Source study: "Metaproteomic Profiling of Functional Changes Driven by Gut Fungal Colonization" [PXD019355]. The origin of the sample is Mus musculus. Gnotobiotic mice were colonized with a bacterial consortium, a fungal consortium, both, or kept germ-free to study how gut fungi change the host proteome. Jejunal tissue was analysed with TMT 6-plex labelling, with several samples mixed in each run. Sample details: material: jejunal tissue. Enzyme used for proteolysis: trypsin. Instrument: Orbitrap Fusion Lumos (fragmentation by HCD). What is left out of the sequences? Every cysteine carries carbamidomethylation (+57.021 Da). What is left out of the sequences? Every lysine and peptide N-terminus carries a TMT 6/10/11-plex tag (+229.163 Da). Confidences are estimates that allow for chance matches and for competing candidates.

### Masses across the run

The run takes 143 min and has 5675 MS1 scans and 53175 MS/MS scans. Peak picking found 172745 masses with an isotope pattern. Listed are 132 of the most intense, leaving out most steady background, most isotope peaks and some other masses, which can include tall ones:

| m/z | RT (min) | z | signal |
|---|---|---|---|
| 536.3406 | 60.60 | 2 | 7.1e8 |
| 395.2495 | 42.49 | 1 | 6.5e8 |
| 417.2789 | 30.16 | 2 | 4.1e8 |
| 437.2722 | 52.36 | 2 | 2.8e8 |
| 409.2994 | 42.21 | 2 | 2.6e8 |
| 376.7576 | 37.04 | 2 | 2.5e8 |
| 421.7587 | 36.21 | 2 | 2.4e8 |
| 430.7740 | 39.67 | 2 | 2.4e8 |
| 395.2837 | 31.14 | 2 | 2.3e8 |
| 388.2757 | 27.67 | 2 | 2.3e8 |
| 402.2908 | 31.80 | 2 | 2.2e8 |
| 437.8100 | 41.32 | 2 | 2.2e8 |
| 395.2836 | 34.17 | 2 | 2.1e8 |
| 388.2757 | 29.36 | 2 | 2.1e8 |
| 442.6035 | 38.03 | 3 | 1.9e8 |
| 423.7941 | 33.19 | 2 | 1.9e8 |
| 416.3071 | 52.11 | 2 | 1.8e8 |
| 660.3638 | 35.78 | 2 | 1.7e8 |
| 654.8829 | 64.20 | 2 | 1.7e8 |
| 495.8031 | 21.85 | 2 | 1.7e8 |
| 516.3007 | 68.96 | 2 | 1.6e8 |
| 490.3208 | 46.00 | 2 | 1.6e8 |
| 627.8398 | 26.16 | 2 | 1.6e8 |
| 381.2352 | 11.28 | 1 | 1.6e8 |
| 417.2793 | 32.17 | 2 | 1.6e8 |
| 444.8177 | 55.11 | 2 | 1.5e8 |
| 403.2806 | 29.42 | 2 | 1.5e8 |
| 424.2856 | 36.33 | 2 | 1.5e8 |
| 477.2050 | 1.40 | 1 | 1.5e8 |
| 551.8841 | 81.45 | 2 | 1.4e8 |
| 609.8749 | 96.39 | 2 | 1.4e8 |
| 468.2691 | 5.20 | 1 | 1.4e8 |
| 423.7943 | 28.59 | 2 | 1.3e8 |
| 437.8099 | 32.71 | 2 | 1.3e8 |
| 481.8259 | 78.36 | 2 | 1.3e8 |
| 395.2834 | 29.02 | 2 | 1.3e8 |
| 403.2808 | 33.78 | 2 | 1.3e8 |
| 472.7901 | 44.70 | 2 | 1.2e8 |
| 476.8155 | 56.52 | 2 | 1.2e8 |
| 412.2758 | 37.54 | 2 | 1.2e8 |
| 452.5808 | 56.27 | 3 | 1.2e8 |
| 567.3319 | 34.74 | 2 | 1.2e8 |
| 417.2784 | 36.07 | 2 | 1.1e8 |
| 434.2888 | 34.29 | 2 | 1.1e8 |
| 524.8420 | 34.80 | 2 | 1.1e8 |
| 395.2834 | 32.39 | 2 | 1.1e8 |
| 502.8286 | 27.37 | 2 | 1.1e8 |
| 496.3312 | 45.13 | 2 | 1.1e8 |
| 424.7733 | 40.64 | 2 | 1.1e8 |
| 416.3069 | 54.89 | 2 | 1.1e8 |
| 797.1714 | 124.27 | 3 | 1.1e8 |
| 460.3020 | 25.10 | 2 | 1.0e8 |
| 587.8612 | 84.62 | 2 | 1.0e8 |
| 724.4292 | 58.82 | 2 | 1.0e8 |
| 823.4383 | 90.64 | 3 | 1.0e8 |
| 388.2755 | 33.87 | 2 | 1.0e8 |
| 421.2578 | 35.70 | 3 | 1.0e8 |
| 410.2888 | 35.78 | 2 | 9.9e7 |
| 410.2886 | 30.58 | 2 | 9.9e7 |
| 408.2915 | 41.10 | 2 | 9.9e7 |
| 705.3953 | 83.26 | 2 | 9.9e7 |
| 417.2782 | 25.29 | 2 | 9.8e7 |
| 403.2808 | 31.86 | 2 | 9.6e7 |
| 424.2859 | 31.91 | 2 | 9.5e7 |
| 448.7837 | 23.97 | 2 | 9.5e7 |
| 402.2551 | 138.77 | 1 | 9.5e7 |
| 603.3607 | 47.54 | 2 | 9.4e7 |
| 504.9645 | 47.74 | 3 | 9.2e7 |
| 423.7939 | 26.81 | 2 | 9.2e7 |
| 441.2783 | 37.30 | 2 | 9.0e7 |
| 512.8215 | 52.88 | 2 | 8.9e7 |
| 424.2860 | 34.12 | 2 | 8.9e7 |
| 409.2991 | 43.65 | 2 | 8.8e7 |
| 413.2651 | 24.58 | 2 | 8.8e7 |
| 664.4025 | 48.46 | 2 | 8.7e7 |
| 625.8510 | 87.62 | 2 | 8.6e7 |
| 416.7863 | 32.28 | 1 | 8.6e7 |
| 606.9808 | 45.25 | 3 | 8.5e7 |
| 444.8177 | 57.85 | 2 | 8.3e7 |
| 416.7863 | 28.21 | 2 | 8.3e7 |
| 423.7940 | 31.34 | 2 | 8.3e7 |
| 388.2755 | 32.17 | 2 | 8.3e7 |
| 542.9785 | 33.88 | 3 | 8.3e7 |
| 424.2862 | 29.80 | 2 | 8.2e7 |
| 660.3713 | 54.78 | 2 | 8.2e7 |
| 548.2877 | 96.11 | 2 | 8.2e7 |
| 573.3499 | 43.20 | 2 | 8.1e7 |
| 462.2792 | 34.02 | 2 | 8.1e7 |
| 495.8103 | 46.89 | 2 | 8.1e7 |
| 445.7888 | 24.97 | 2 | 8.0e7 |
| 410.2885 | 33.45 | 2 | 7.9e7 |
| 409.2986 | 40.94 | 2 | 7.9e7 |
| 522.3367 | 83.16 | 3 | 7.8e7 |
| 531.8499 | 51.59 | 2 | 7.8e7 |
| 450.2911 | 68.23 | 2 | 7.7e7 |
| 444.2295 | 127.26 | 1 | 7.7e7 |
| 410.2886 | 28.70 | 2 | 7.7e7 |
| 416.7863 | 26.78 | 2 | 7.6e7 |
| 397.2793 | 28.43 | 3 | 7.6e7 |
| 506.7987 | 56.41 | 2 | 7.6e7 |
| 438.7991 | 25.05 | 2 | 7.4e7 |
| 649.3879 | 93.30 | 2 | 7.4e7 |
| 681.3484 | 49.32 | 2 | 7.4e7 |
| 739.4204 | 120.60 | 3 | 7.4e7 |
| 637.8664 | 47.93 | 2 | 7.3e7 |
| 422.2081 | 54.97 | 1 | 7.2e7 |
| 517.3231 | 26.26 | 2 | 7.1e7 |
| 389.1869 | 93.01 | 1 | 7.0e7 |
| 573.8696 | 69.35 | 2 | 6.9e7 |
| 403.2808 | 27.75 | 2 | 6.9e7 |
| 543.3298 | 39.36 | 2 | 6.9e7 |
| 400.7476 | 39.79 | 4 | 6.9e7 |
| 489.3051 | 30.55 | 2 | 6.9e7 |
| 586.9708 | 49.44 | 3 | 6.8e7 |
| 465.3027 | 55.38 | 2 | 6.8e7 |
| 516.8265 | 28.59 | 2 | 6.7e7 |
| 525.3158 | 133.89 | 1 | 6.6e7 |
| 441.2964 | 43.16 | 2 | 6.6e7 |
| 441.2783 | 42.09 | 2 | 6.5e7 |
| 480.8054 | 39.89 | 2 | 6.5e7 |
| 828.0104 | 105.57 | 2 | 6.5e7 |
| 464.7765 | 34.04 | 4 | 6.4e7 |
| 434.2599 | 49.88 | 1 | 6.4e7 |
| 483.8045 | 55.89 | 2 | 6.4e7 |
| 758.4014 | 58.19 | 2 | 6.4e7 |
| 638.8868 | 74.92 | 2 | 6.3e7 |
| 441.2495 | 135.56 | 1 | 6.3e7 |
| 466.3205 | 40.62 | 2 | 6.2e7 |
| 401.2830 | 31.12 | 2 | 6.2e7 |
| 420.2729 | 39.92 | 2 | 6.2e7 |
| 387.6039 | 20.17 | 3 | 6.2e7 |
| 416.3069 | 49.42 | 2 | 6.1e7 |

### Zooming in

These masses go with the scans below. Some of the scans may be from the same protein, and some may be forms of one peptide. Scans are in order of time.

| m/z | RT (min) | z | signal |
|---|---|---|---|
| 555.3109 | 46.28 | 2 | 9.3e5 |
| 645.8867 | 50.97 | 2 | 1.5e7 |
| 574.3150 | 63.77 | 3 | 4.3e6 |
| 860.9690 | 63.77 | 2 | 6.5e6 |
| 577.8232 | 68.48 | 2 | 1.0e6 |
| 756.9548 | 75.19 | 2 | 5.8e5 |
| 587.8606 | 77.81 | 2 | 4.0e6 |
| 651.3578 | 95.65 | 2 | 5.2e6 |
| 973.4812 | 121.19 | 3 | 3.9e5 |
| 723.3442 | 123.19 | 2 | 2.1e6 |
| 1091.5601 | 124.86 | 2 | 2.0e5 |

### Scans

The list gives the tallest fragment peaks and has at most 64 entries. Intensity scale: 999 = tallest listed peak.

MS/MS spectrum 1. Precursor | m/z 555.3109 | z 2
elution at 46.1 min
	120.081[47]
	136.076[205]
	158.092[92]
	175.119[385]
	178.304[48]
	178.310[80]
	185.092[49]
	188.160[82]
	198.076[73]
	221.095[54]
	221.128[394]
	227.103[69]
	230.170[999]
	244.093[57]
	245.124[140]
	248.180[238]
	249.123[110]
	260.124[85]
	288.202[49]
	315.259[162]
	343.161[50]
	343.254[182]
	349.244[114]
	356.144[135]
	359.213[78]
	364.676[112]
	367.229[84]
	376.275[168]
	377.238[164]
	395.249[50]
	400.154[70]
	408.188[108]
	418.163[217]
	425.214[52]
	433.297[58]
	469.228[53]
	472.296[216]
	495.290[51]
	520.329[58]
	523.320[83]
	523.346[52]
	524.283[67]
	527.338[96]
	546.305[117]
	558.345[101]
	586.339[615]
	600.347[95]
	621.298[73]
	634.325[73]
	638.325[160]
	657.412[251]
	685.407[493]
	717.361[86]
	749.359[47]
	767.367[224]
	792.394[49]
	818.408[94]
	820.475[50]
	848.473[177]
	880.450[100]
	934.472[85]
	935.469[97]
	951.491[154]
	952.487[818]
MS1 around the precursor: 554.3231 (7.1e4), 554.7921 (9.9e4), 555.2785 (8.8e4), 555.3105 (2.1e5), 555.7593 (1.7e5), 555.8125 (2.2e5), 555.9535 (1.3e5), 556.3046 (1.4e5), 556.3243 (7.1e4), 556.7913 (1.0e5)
Candidates:
#1 IENVYSR (prob. 99%)
Source protein: Long-chain-fatty-acid--CoA ligase 5 (Acsl5, Q8JZR0)
Ions assigned: 175.119 [y1], 425.214 [y3], 524.283 [y4], 638.325 [y5], 767.367 [y6], 343.254 [b1], 472.296 [b2], 586.339 [b3], 685.407 [b4], 848.473 [b5], 158.092 [y1-NH3], 245.124 [y2-NH3], 408.188 [y3-NH3], 621.298 [y5-NH3], 749.359 [y6-H2O], 315.259 [a1], 558.345 [a3], 657.412 [a4], 820.475 [a5], 546.305 [precursor-H2O^2], 343.161 [internal-ENV], 136.076 [imm Y], 230.170 [tag ion]

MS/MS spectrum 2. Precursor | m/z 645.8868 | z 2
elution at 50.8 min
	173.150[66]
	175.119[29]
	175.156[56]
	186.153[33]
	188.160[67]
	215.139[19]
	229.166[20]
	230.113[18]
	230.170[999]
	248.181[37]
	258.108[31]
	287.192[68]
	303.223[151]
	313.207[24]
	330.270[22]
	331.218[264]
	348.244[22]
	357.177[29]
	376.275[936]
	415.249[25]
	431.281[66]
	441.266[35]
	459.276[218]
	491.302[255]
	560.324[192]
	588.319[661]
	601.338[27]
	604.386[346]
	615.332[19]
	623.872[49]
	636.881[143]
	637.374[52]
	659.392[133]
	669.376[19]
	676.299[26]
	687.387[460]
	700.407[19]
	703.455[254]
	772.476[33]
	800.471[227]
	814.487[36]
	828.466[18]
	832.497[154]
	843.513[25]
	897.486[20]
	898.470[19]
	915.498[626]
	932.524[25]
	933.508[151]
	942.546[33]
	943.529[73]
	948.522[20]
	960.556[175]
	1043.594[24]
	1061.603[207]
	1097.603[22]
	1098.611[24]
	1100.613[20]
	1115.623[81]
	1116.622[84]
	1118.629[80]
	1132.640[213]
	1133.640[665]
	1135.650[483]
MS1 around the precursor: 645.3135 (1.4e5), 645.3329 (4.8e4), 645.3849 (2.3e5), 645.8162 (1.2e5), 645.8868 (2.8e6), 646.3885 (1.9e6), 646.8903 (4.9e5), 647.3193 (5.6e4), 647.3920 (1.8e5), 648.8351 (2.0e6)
Candidates:
#1 TQEVLDK (prob. 99%)
Source protein: Long-chain-fatty-acid--CoA ligase 5 (Acsl5, Q8JZR0)
Ions assigned: 376.275 [y1], 491.302 [y2], 604.386 [y3], 703.455 [y4], 832.497 [y5], 960.556 [y6], 331.218 [b1], 459.276 [b2], 588.319 [b3], 687.387 [b4], 800.471 [b5], 915.498 [b6], 814.487 [y5-H2O], 942.546 [y6-H2O], 943.529 [y6-NH3], 441.266 [b2-H2O], 669.376 [b4-H2O], 897.486 [b6-H2O], 898.470 [b6-NH3], 303.223 [a1], 431.281 [a2], 560.324 [a3], 659.392 [a4], 772.476 [a5], 636.881 [precursor-H2O^2], 637.374 [precursor-NH3^2], 230.113 [internal-QE-CO], 258.108 [internal-QE], 357.177 [internal-QEV], 230.170 [tag ion]

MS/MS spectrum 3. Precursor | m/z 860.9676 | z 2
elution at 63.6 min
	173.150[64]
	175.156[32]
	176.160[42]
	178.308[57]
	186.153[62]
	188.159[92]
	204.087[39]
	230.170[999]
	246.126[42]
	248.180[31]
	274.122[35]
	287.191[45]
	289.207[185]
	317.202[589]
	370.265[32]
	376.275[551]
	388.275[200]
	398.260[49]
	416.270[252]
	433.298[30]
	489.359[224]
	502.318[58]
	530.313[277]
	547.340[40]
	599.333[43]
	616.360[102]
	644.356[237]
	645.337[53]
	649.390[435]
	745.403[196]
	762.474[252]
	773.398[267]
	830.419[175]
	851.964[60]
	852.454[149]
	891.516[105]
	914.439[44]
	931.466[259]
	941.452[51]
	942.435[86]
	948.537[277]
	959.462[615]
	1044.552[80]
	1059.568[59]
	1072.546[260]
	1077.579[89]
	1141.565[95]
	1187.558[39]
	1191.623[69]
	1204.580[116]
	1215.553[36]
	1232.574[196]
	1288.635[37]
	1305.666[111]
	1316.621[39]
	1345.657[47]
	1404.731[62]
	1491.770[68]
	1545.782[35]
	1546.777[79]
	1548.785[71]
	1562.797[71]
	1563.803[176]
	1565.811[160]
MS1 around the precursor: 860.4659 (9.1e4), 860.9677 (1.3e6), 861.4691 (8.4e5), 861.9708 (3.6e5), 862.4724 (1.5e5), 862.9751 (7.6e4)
Candidates:
#1 SVNNEGEICIK (prob. 99%)
Source protein: Long-chain-fatty-acid--CoA ligase 5 (Acsl5, Q8JZR0)
Ions assigned: 376.275 [y1], 489.359 [y2], 649.390 [y3], 762.474 [y4], 891.516 [y5], 948.537 [y6], 1077.579 [y7], 1191.623 [y8], 1305.666 [y9], 1404.731 [y10], 317.202 [b1], 416.270 [b2], 530.313 [b3], 644.356 [b4], 773.398 [b5], 830.419 [b6], 959.462 [b7], 1072.546 [b8], 1232.574 [b9], 1345.657 [b10], 1059.568 [y7-H2O], 1288.635 [y9-NH3], 398.260 [b2-H2O], 941.452 [b7-H2O], 942.435 [b7-NH3], 1215.553 [b9-NH3], 289.207 [a1], 388.275 [a2], 502.318 [a3], 616.360 [a4], 745.403 [a5], 931.466 [a7], 1044.552 [a8], 1204.580 [a9], 851.964 [precursor-H2O^2], 852.454 [precursor-NH3^2], 246.126 [internal-IC-CO], 274.122 [internal-IC], 230.170 [tag ion]

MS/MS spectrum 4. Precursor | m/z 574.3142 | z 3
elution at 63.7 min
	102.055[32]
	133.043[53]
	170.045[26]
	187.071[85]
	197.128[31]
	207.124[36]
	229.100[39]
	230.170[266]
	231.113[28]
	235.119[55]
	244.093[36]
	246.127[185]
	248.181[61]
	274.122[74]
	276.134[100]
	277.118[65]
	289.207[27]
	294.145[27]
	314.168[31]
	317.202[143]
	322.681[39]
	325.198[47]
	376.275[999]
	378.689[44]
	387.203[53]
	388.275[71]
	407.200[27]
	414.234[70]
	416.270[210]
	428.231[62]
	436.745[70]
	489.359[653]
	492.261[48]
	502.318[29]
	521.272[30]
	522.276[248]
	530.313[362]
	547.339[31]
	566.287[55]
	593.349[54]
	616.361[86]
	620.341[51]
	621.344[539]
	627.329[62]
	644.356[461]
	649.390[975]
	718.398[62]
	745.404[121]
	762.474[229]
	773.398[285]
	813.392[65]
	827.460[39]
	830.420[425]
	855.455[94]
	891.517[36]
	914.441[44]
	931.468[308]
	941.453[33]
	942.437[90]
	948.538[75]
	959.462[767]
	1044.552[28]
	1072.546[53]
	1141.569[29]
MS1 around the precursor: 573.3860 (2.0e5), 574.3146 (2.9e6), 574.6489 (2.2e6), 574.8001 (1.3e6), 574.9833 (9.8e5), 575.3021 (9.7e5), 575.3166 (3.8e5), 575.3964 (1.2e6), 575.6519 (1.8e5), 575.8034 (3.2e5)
Same neutral mass as scan 3, in a different charge state and at about the same time. The peaks in common include scan 3's b7, b8, y1, y2, y3, y4, y5 and y6.
Candidates:
#1 SVNNEGEICIK (prob. 99%)
Source protein: Long-chain-fatty-acid--CoA ligase 5 (Acsl5, Q8JZR0)
Ions assigned: 376.275 [y1], 489.359 [y2], 649.390 [y3], 325.198 [y3^2], 762.474 [y4], 891.517 [y5], 948.538 [y6], 317.202 [b1], 416.270 [b2], 530.313 [b3], 644.356 [b4], 773.398 [b5], 830.420 [b6], 959.462 [b7], 1072.546 [b8], 627.329 [b4-NH3], 813.392 [b6-NH3], 941.453 [b7-H2O], 942.437 [b7-NH3], 289.207 [a1], 388.275 [a2], 502.318 [a3], 616.361 [a4], 745.404 [a5], 931.468 [a7], 1044.552 [a8], 187.071 [internal-EG], 244.093 [internal-NE], 246.127 [internal-IC-CO], 274.122 [internal-IC], 387.203 [internal-ICI], 102.055 [imm E], 133.043 [imm C(cam)], 230.170 [tag ion]

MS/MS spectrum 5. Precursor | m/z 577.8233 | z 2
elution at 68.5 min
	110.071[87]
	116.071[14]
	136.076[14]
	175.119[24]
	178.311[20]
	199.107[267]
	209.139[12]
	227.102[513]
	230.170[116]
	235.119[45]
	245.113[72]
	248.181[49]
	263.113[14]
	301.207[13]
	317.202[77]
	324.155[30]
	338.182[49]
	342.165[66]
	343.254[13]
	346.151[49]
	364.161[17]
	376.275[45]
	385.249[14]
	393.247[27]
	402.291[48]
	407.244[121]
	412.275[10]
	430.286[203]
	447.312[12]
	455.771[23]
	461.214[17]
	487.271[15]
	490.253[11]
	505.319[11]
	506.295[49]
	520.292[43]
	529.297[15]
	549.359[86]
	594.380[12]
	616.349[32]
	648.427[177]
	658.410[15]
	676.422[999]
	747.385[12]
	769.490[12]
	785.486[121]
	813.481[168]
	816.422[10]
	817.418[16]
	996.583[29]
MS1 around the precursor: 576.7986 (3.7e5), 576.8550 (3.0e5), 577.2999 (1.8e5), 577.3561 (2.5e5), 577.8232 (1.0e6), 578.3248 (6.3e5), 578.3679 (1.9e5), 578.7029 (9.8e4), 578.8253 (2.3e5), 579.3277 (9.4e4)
Candidates:
#1 SIFVHPEP (prob. 99%)
Source protein: Long-chain-fatty-acid--CoA ligase 5 (Acsl5, Q8JZR0)
Ions assigned: 116.071 [y1], 245.113 [y2], 342.165 [y3], 317.202 [b1], 430.286 [b2], 676.422 [b4], 813.481 [b5], 407.244 [b5^2], 455.771 [b6^2], 520.292 [b7^2], 227.102 [y2-H2O], 324.155 [y3-H2O], 461.214 [y4-H2O], 412.275 [b2-H2O], 658.410 [b4-H2O], 402.291 [a2], 549.359 [a3], 648.427 [a4], 785.486 [a5], 235.119 [internal-HP], 346.151 [internal-HPE-H2O], 364.161 [internal-HPE], 110.071 [imm H], 230.170 [tag ion]

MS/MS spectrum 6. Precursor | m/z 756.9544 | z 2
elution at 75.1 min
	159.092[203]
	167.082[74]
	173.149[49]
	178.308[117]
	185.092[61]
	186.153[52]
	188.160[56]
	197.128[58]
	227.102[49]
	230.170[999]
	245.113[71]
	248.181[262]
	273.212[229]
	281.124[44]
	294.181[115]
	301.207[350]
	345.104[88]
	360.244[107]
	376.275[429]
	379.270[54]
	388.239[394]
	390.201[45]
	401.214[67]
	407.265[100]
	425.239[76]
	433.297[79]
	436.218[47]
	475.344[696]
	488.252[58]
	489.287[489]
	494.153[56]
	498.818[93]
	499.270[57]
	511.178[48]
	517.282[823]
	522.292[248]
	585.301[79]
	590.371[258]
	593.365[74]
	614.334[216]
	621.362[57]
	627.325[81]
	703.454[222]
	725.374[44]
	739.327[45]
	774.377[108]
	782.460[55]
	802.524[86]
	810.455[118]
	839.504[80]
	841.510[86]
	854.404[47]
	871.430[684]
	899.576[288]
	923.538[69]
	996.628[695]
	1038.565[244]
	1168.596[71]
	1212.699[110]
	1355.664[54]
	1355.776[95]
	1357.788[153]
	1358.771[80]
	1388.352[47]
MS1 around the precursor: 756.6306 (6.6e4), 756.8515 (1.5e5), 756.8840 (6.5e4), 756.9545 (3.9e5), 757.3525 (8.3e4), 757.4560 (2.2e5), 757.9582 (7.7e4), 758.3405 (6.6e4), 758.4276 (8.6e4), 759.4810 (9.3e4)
Candidates:
#1 ASEPPVLDVK (prob. 99%)
Source protein: Cytochrome b-c1 complex subunit Rieske, mitochondrial (Uqcrfs1, Q9CR68)
Ions assigned: 376.275 [y1], 475.344 [y2], 590.371 [y3], 703.454 [y4], 802.524 [y5], 899.576 [y6], 996.628 [y7], 498.818 [y7^2], 1212.699 [y9], 301.207 [b1], 388.239 [b2], 517.282 [b3], 614.334 [b4], 810.455 [b6], 923.538 [b7], 1038.565 [b8], 499.270 [b3-H2O], 273.212 [a1], 360.244 [a2], 489.287 [a3], 782.460 [a6], 197.128 [internal-PV], 227.102 [internal-EP], 294.181 [internal-PPV], 407.265 [internal-PPVL], 425.239 [internal-PVLD], 522.292 [internal-PPVLD], 621.362 [internal-PPVLDV], 230.170 [tag ion]

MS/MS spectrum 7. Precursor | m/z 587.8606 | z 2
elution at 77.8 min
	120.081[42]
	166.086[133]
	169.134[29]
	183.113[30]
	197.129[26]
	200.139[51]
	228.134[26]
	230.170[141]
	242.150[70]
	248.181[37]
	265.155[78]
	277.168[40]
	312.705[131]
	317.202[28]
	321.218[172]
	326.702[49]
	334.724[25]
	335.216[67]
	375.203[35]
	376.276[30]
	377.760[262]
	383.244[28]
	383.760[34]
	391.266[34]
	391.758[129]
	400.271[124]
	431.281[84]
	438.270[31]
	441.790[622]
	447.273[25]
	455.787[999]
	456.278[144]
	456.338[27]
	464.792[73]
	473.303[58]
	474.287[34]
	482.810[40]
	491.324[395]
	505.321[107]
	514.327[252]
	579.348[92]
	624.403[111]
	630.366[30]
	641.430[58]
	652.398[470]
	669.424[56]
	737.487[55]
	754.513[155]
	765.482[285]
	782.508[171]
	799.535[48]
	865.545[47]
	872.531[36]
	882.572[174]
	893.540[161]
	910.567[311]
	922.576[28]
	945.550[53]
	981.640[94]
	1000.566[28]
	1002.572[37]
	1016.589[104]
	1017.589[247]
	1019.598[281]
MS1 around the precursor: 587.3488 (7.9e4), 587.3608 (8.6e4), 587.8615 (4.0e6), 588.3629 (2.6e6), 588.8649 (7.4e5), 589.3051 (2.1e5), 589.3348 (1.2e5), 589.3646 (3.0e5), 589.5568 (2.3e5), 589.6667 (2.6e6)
Candidates:
#1 SRPVLQVF (prob. 98%)
Source protein: Long-chain-fatty-acid--CoA ligase 5 (Acsl5, Q8JZR0)
Ions assigned: 166.086 [y1], 265.155 [y2], 317.202 [b1], 473.303 [b2], 669.424 [b4], 335.216 [b4^2], 782.508 [b5], 391.758 [b5^2], 910.567 [b6], 455.787 [b6^2], 505.321 [b7^2], 375.203 [y3-H2O], 456.278 [b2-NH3], 652.398 [b4-NH3], 326.702 [b4-NH3^2], 765.482 [b5-NH3], 383.244 [b5-NH3^2], 893.540 [b6-NH3], 447.273 [b6-NH3^2], 641.430 [a4], 754.513 [a5], 882.572 [a6], 579.348 [precursor-NH3^2], 169.134 [internal-PV-CO], 197.129 [internal-PV], 200.139 [internal-QV-CO], 228.134 [internal-QV], 242.150 [internal-LQ], 438.270 [internal-PVLQ], 120.081 [imm F], 230.170 [tag ion]

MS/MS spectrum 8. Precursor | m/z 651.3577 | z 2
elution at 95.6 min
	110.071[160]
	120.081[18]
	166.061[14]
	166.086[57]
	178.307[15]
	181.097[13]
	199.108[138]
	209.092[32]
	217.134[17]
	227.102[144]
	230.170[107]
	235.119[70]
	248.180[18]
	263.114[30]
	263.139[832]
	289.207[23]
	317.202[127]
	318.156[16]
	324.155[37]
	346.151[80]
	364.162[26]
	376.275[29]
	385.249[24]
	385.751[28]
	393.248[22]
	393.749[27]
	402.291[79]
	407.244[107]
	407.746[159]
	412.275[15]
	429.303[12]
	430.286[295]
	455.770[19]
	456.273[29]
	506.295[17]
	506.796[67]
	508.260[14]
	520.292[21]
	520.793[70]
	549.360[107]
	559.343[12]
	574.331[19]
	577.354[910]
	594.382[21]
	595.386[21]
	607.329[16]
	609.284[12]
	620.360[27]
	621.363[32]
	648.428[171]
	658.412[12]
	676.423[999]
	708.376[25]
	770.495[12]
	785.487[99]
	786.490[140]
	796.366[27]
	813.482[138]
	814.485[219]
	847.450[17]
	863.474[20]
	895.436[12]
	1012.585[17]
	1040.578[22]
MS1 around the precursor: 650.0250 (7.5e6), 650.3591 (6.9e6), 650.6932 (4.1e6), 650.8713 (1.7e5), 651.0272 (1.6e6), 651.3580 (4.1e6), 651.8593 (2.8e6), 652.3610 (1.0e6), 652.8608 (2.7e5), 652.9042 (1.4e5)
Compared with scan 5, the neutral mass is about 147.07 Da heavier. The peaks in common include that scan's b1, b2, b4, b5, b5^2, b6^2 and b7^2. Moved by the same mass: that scan's y1 to 263.139 (y2 here).
Candidates:
#1 SIFVHPEPF (prob. 99%)
Source protein: Long-chain-fatty-acid--CoA ligase 5 (Acsl5, Q8JZR0)
Ions assigned: 166.086 [y1], 263.139 [y2], 317.202 [b1], 430.286 [b2], 577.354 [b3], 676.423 [b4], 813.482 [b5], 407.244 [b5^2], 455.770 [b6^2], 520.292 [b7^2], 412.275 [b2-H2O], 559.343 [b3-H2O], 658.412 [b4-H2O], 289.207 [a1], 402.291 [a2], 549.360 [a3], 648.428 [a4], 785.487 [a5], 199.108 [internal-PE-CO], 209.092 [internal-PE-H2O], 227.102 [internal-PE], 235.119 [internal-HP], 324.155 [internal-PEP], 346.151 [internal-HPE-H2O], 364.162 [internal-HPE], 110.071 [imm H], 120.081 [imm F], 230.170 [tag ion]

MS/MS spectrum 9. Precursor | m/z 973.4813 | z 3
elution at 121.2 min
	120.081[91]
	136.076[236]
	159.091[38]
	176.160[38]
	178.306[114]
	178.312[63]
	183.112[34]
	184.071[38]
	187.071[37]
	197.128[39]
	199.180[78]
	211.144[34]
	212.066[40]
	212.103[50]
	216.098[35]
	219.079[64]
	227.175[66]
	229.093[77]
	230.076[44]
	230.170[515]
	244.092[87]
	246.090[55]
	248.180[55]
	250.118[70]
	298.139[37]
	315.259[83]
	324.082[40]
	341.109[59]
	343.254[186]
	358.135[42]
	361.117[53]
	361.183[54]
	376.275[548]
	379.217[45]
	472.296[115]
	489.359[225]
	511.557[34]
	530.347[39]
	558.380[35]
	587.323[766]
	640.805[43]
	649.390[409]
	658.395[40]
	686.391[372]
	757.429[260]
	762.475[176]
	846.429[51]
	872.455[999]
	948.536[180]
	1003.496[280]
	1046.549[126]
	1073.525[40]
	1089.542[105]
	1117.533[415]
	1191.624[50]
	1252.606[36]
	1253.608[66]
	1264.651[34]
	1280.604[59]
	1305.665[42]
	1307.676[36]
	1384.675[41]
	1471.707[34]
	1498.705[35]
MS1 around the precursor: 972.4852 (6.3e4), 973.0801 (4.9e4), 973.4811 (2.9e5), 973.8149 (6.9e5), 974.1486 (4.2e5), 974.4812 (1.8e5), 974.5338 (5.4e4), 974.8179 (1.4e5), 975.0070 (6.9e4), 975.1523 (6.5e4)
Relative to scan 4, the neutral mass is about 1197.50 Da heavier. Recurring here: that scan's y1, y2, y3, y4 and y6.
Candidates:
#1 LEDVADMNYFSVNNEGEICIK (prob. 99%)
Source protein: Long-chain-fatty-acid--CoA ligase 5 (Acsl5, Q8JZR0)
Ions assigned: 376.275 [y1], 489.359 [y2], 649.390 [y3], 762.475 [y4], 948.536 [y6], 1191.624 [y8], 1305.665 [y9], 343.254 [b1], 472.296 [b2], 587.323 [b3], 686.391 [b4], 757.429 [b5], 872.455 [b6], 1003.496 [b7], 1117.533 [b8], 1280.604 [b9], 315.259 [a1], 658.395 [a4], 1089.542 [a8], 1252.606 [a9], 187.071 [internal-AD], 216.098 [internal-NE-CO], 229.093 [internal-NN], 244.092 [internal-NE], 246.090 [internal-MN], 358.135 [internal-NNE], 361.117 [internal-DMN], 120.081 [imm F], 136.076 [imm Y], 230.170 [tag ion]

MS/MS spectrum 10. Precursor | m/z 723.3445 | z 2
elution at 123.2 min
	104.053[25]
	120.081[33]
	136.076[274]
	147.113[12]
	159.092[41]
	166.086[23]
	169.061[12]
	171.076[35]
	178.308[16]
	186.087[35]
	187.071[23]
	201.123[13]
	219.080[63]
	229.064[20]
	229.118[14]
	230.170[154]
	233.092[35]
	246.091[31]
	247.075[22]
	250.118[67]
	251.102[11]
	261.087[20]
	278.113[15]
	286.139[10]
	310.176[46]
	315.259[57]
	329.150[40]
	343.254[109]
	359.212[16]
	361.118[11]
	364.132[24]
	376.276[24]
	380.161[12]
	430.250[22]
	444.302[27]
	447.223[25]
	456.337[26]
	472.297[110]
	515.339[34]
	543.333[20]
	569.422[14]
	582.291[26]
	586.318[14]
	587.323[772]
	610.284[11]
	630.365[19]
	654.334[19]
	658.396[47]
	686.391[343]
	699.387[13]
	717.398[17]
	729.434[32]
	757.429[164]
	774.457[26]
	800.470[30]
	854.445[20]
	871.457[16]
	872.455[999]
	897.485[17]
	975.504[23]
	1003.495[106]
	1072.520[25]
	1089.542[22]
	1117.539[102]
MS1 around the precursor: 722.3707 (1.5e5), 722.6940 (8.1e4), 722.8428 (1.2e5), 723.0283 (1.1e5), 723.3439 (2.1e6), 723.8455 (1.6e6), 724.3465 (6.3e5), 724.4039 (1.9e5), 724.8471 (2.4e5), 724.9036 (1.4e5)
Against scan 9, this peptide measures about 1472.75 Da lighter. Shared peaks include that scan's b1, b2, b3, b4, b5, b6, b7 and b8.
Candidates:
#1 LEDVADMNYF (prob. 99%)
Source protein: Long-chain-fatty-acid--CoA ligase 5 (Acsl5, Q8JZR0)
Ions assigned: 166.086 [y1], 329.150 [y2], 343.254 [b1], 472.297 [b2], 587.323 [b3], 686.391 [b4], 757.429 [b5], 872.455 [b6], 1003.495 [b7], 1117.539 [b8], 854.445 [b6-H2O], 315.259 [a1], 444.302 [a2], 658.396 [a4], 729.434 [a5], 975.504 [a7], 1089.542 [a8], 187.071 [internal-AD], 219.080 [internal-DM-CO], 246.091 [internal-MN], 247.075 [internal-DM], 250.118 [internal-NY-CO], 278.113 [internal-NY], 286.139 [internal-DVA], 361.118 [internal-DMN], 104.053 [imm M], 120.081 [imm F], 136.076 [imm Y], 230.170 [tag ion]

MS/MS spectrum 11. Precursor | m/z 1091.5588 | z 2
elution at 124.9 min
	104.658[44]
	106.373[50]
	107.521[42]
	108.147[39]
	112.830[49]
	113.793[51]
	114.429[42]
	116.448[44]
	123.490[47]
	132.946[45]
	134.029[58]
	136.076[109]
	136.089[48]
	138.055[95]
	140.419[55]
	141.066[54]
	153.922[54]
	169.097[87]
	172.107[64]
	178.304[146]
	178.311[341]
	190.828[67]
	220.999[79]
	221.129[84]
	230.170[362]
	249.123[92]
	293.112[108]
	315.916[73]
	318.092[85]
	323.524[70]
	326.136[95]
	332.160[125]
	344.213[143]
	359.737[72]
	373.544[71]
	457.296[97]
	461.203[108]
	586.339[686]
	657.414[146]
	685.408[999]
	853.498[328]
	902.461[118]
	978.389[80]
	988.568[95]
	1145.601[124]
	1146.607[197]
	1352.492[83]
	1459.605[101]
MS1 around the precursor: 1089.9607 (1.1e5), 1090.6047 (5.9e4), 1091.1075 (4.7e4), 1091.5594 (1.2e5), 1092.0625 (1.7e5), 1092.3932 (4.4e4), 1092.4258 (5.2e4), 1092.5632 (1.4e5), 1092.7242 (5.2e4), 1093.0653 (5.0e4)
Candidates:
#1 NLEVPAYEFTSDDVVVVG (prob. 85%)
Source protein: Cytochrome b-c1 complex subunit Rieske, mitochondrial (Uqcrfs1, Q9CR68)
Ions assigned: 344.213 [b1], 457.296 [b2], 586.339 [b3], 685.408 [b4], 853.498 [b6], 1145.601 [b8], 657.414 [a4], 318.092 [internal-SDD], 332.160 [internal-PAY], 461.203 [internal-PAYE], 136.076 [imm Y], 230.170 [tag ion]

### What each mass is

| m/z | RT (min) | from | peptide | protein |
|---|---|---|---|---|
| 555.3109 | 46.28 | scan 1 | IENVYSR | Acsl5 |
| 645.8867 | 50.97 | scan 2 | TQEVLDK | Acsl5 |
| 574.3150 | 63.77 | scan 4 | SVNNEGEICIK | Acsl5 |
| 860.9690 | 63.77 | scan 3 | SVNNEGEICIK | Acsl5 |
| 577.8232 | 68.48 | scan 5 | SIFVHPEP | Acsl5 |
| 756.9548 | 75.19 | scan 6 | ASEPPVLDVK | Uqcrfs1 |
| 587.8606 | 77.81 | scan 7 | SRPVLQVF | Acsl5 |
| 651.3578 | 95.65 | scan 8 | SIFVHPEPF | Acsl5 |
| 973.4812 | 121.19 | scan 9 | LEDVADMNYFSVNNEGEICIK | Acsl5 |
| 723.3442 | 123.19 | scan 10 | LEDVADMNYF | Acsl5 |
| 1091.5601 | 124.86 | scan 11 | NLEVPAYEFTSDDVVVVG | Uqcrfs1 |

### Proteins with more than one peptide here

- Scans 1, 2, 3, 4, 5, 7, 8, 9 and 10: 8 peptides of Long-chain-fatty-acid--CoA ligase 5 (Acsl5, Q8JZR0). These scans cover residues 476-496, 511-517, 558-572 and 640-648 of its 683 residues.
- Scans 6 and 11: 2 peptides of Cytochrome b-c1 complex subunit Rieske, mitochondrial (Uqcrfs1, Q9CR68). These scans cover residues 37-46 and 257-274 of its 274 residues.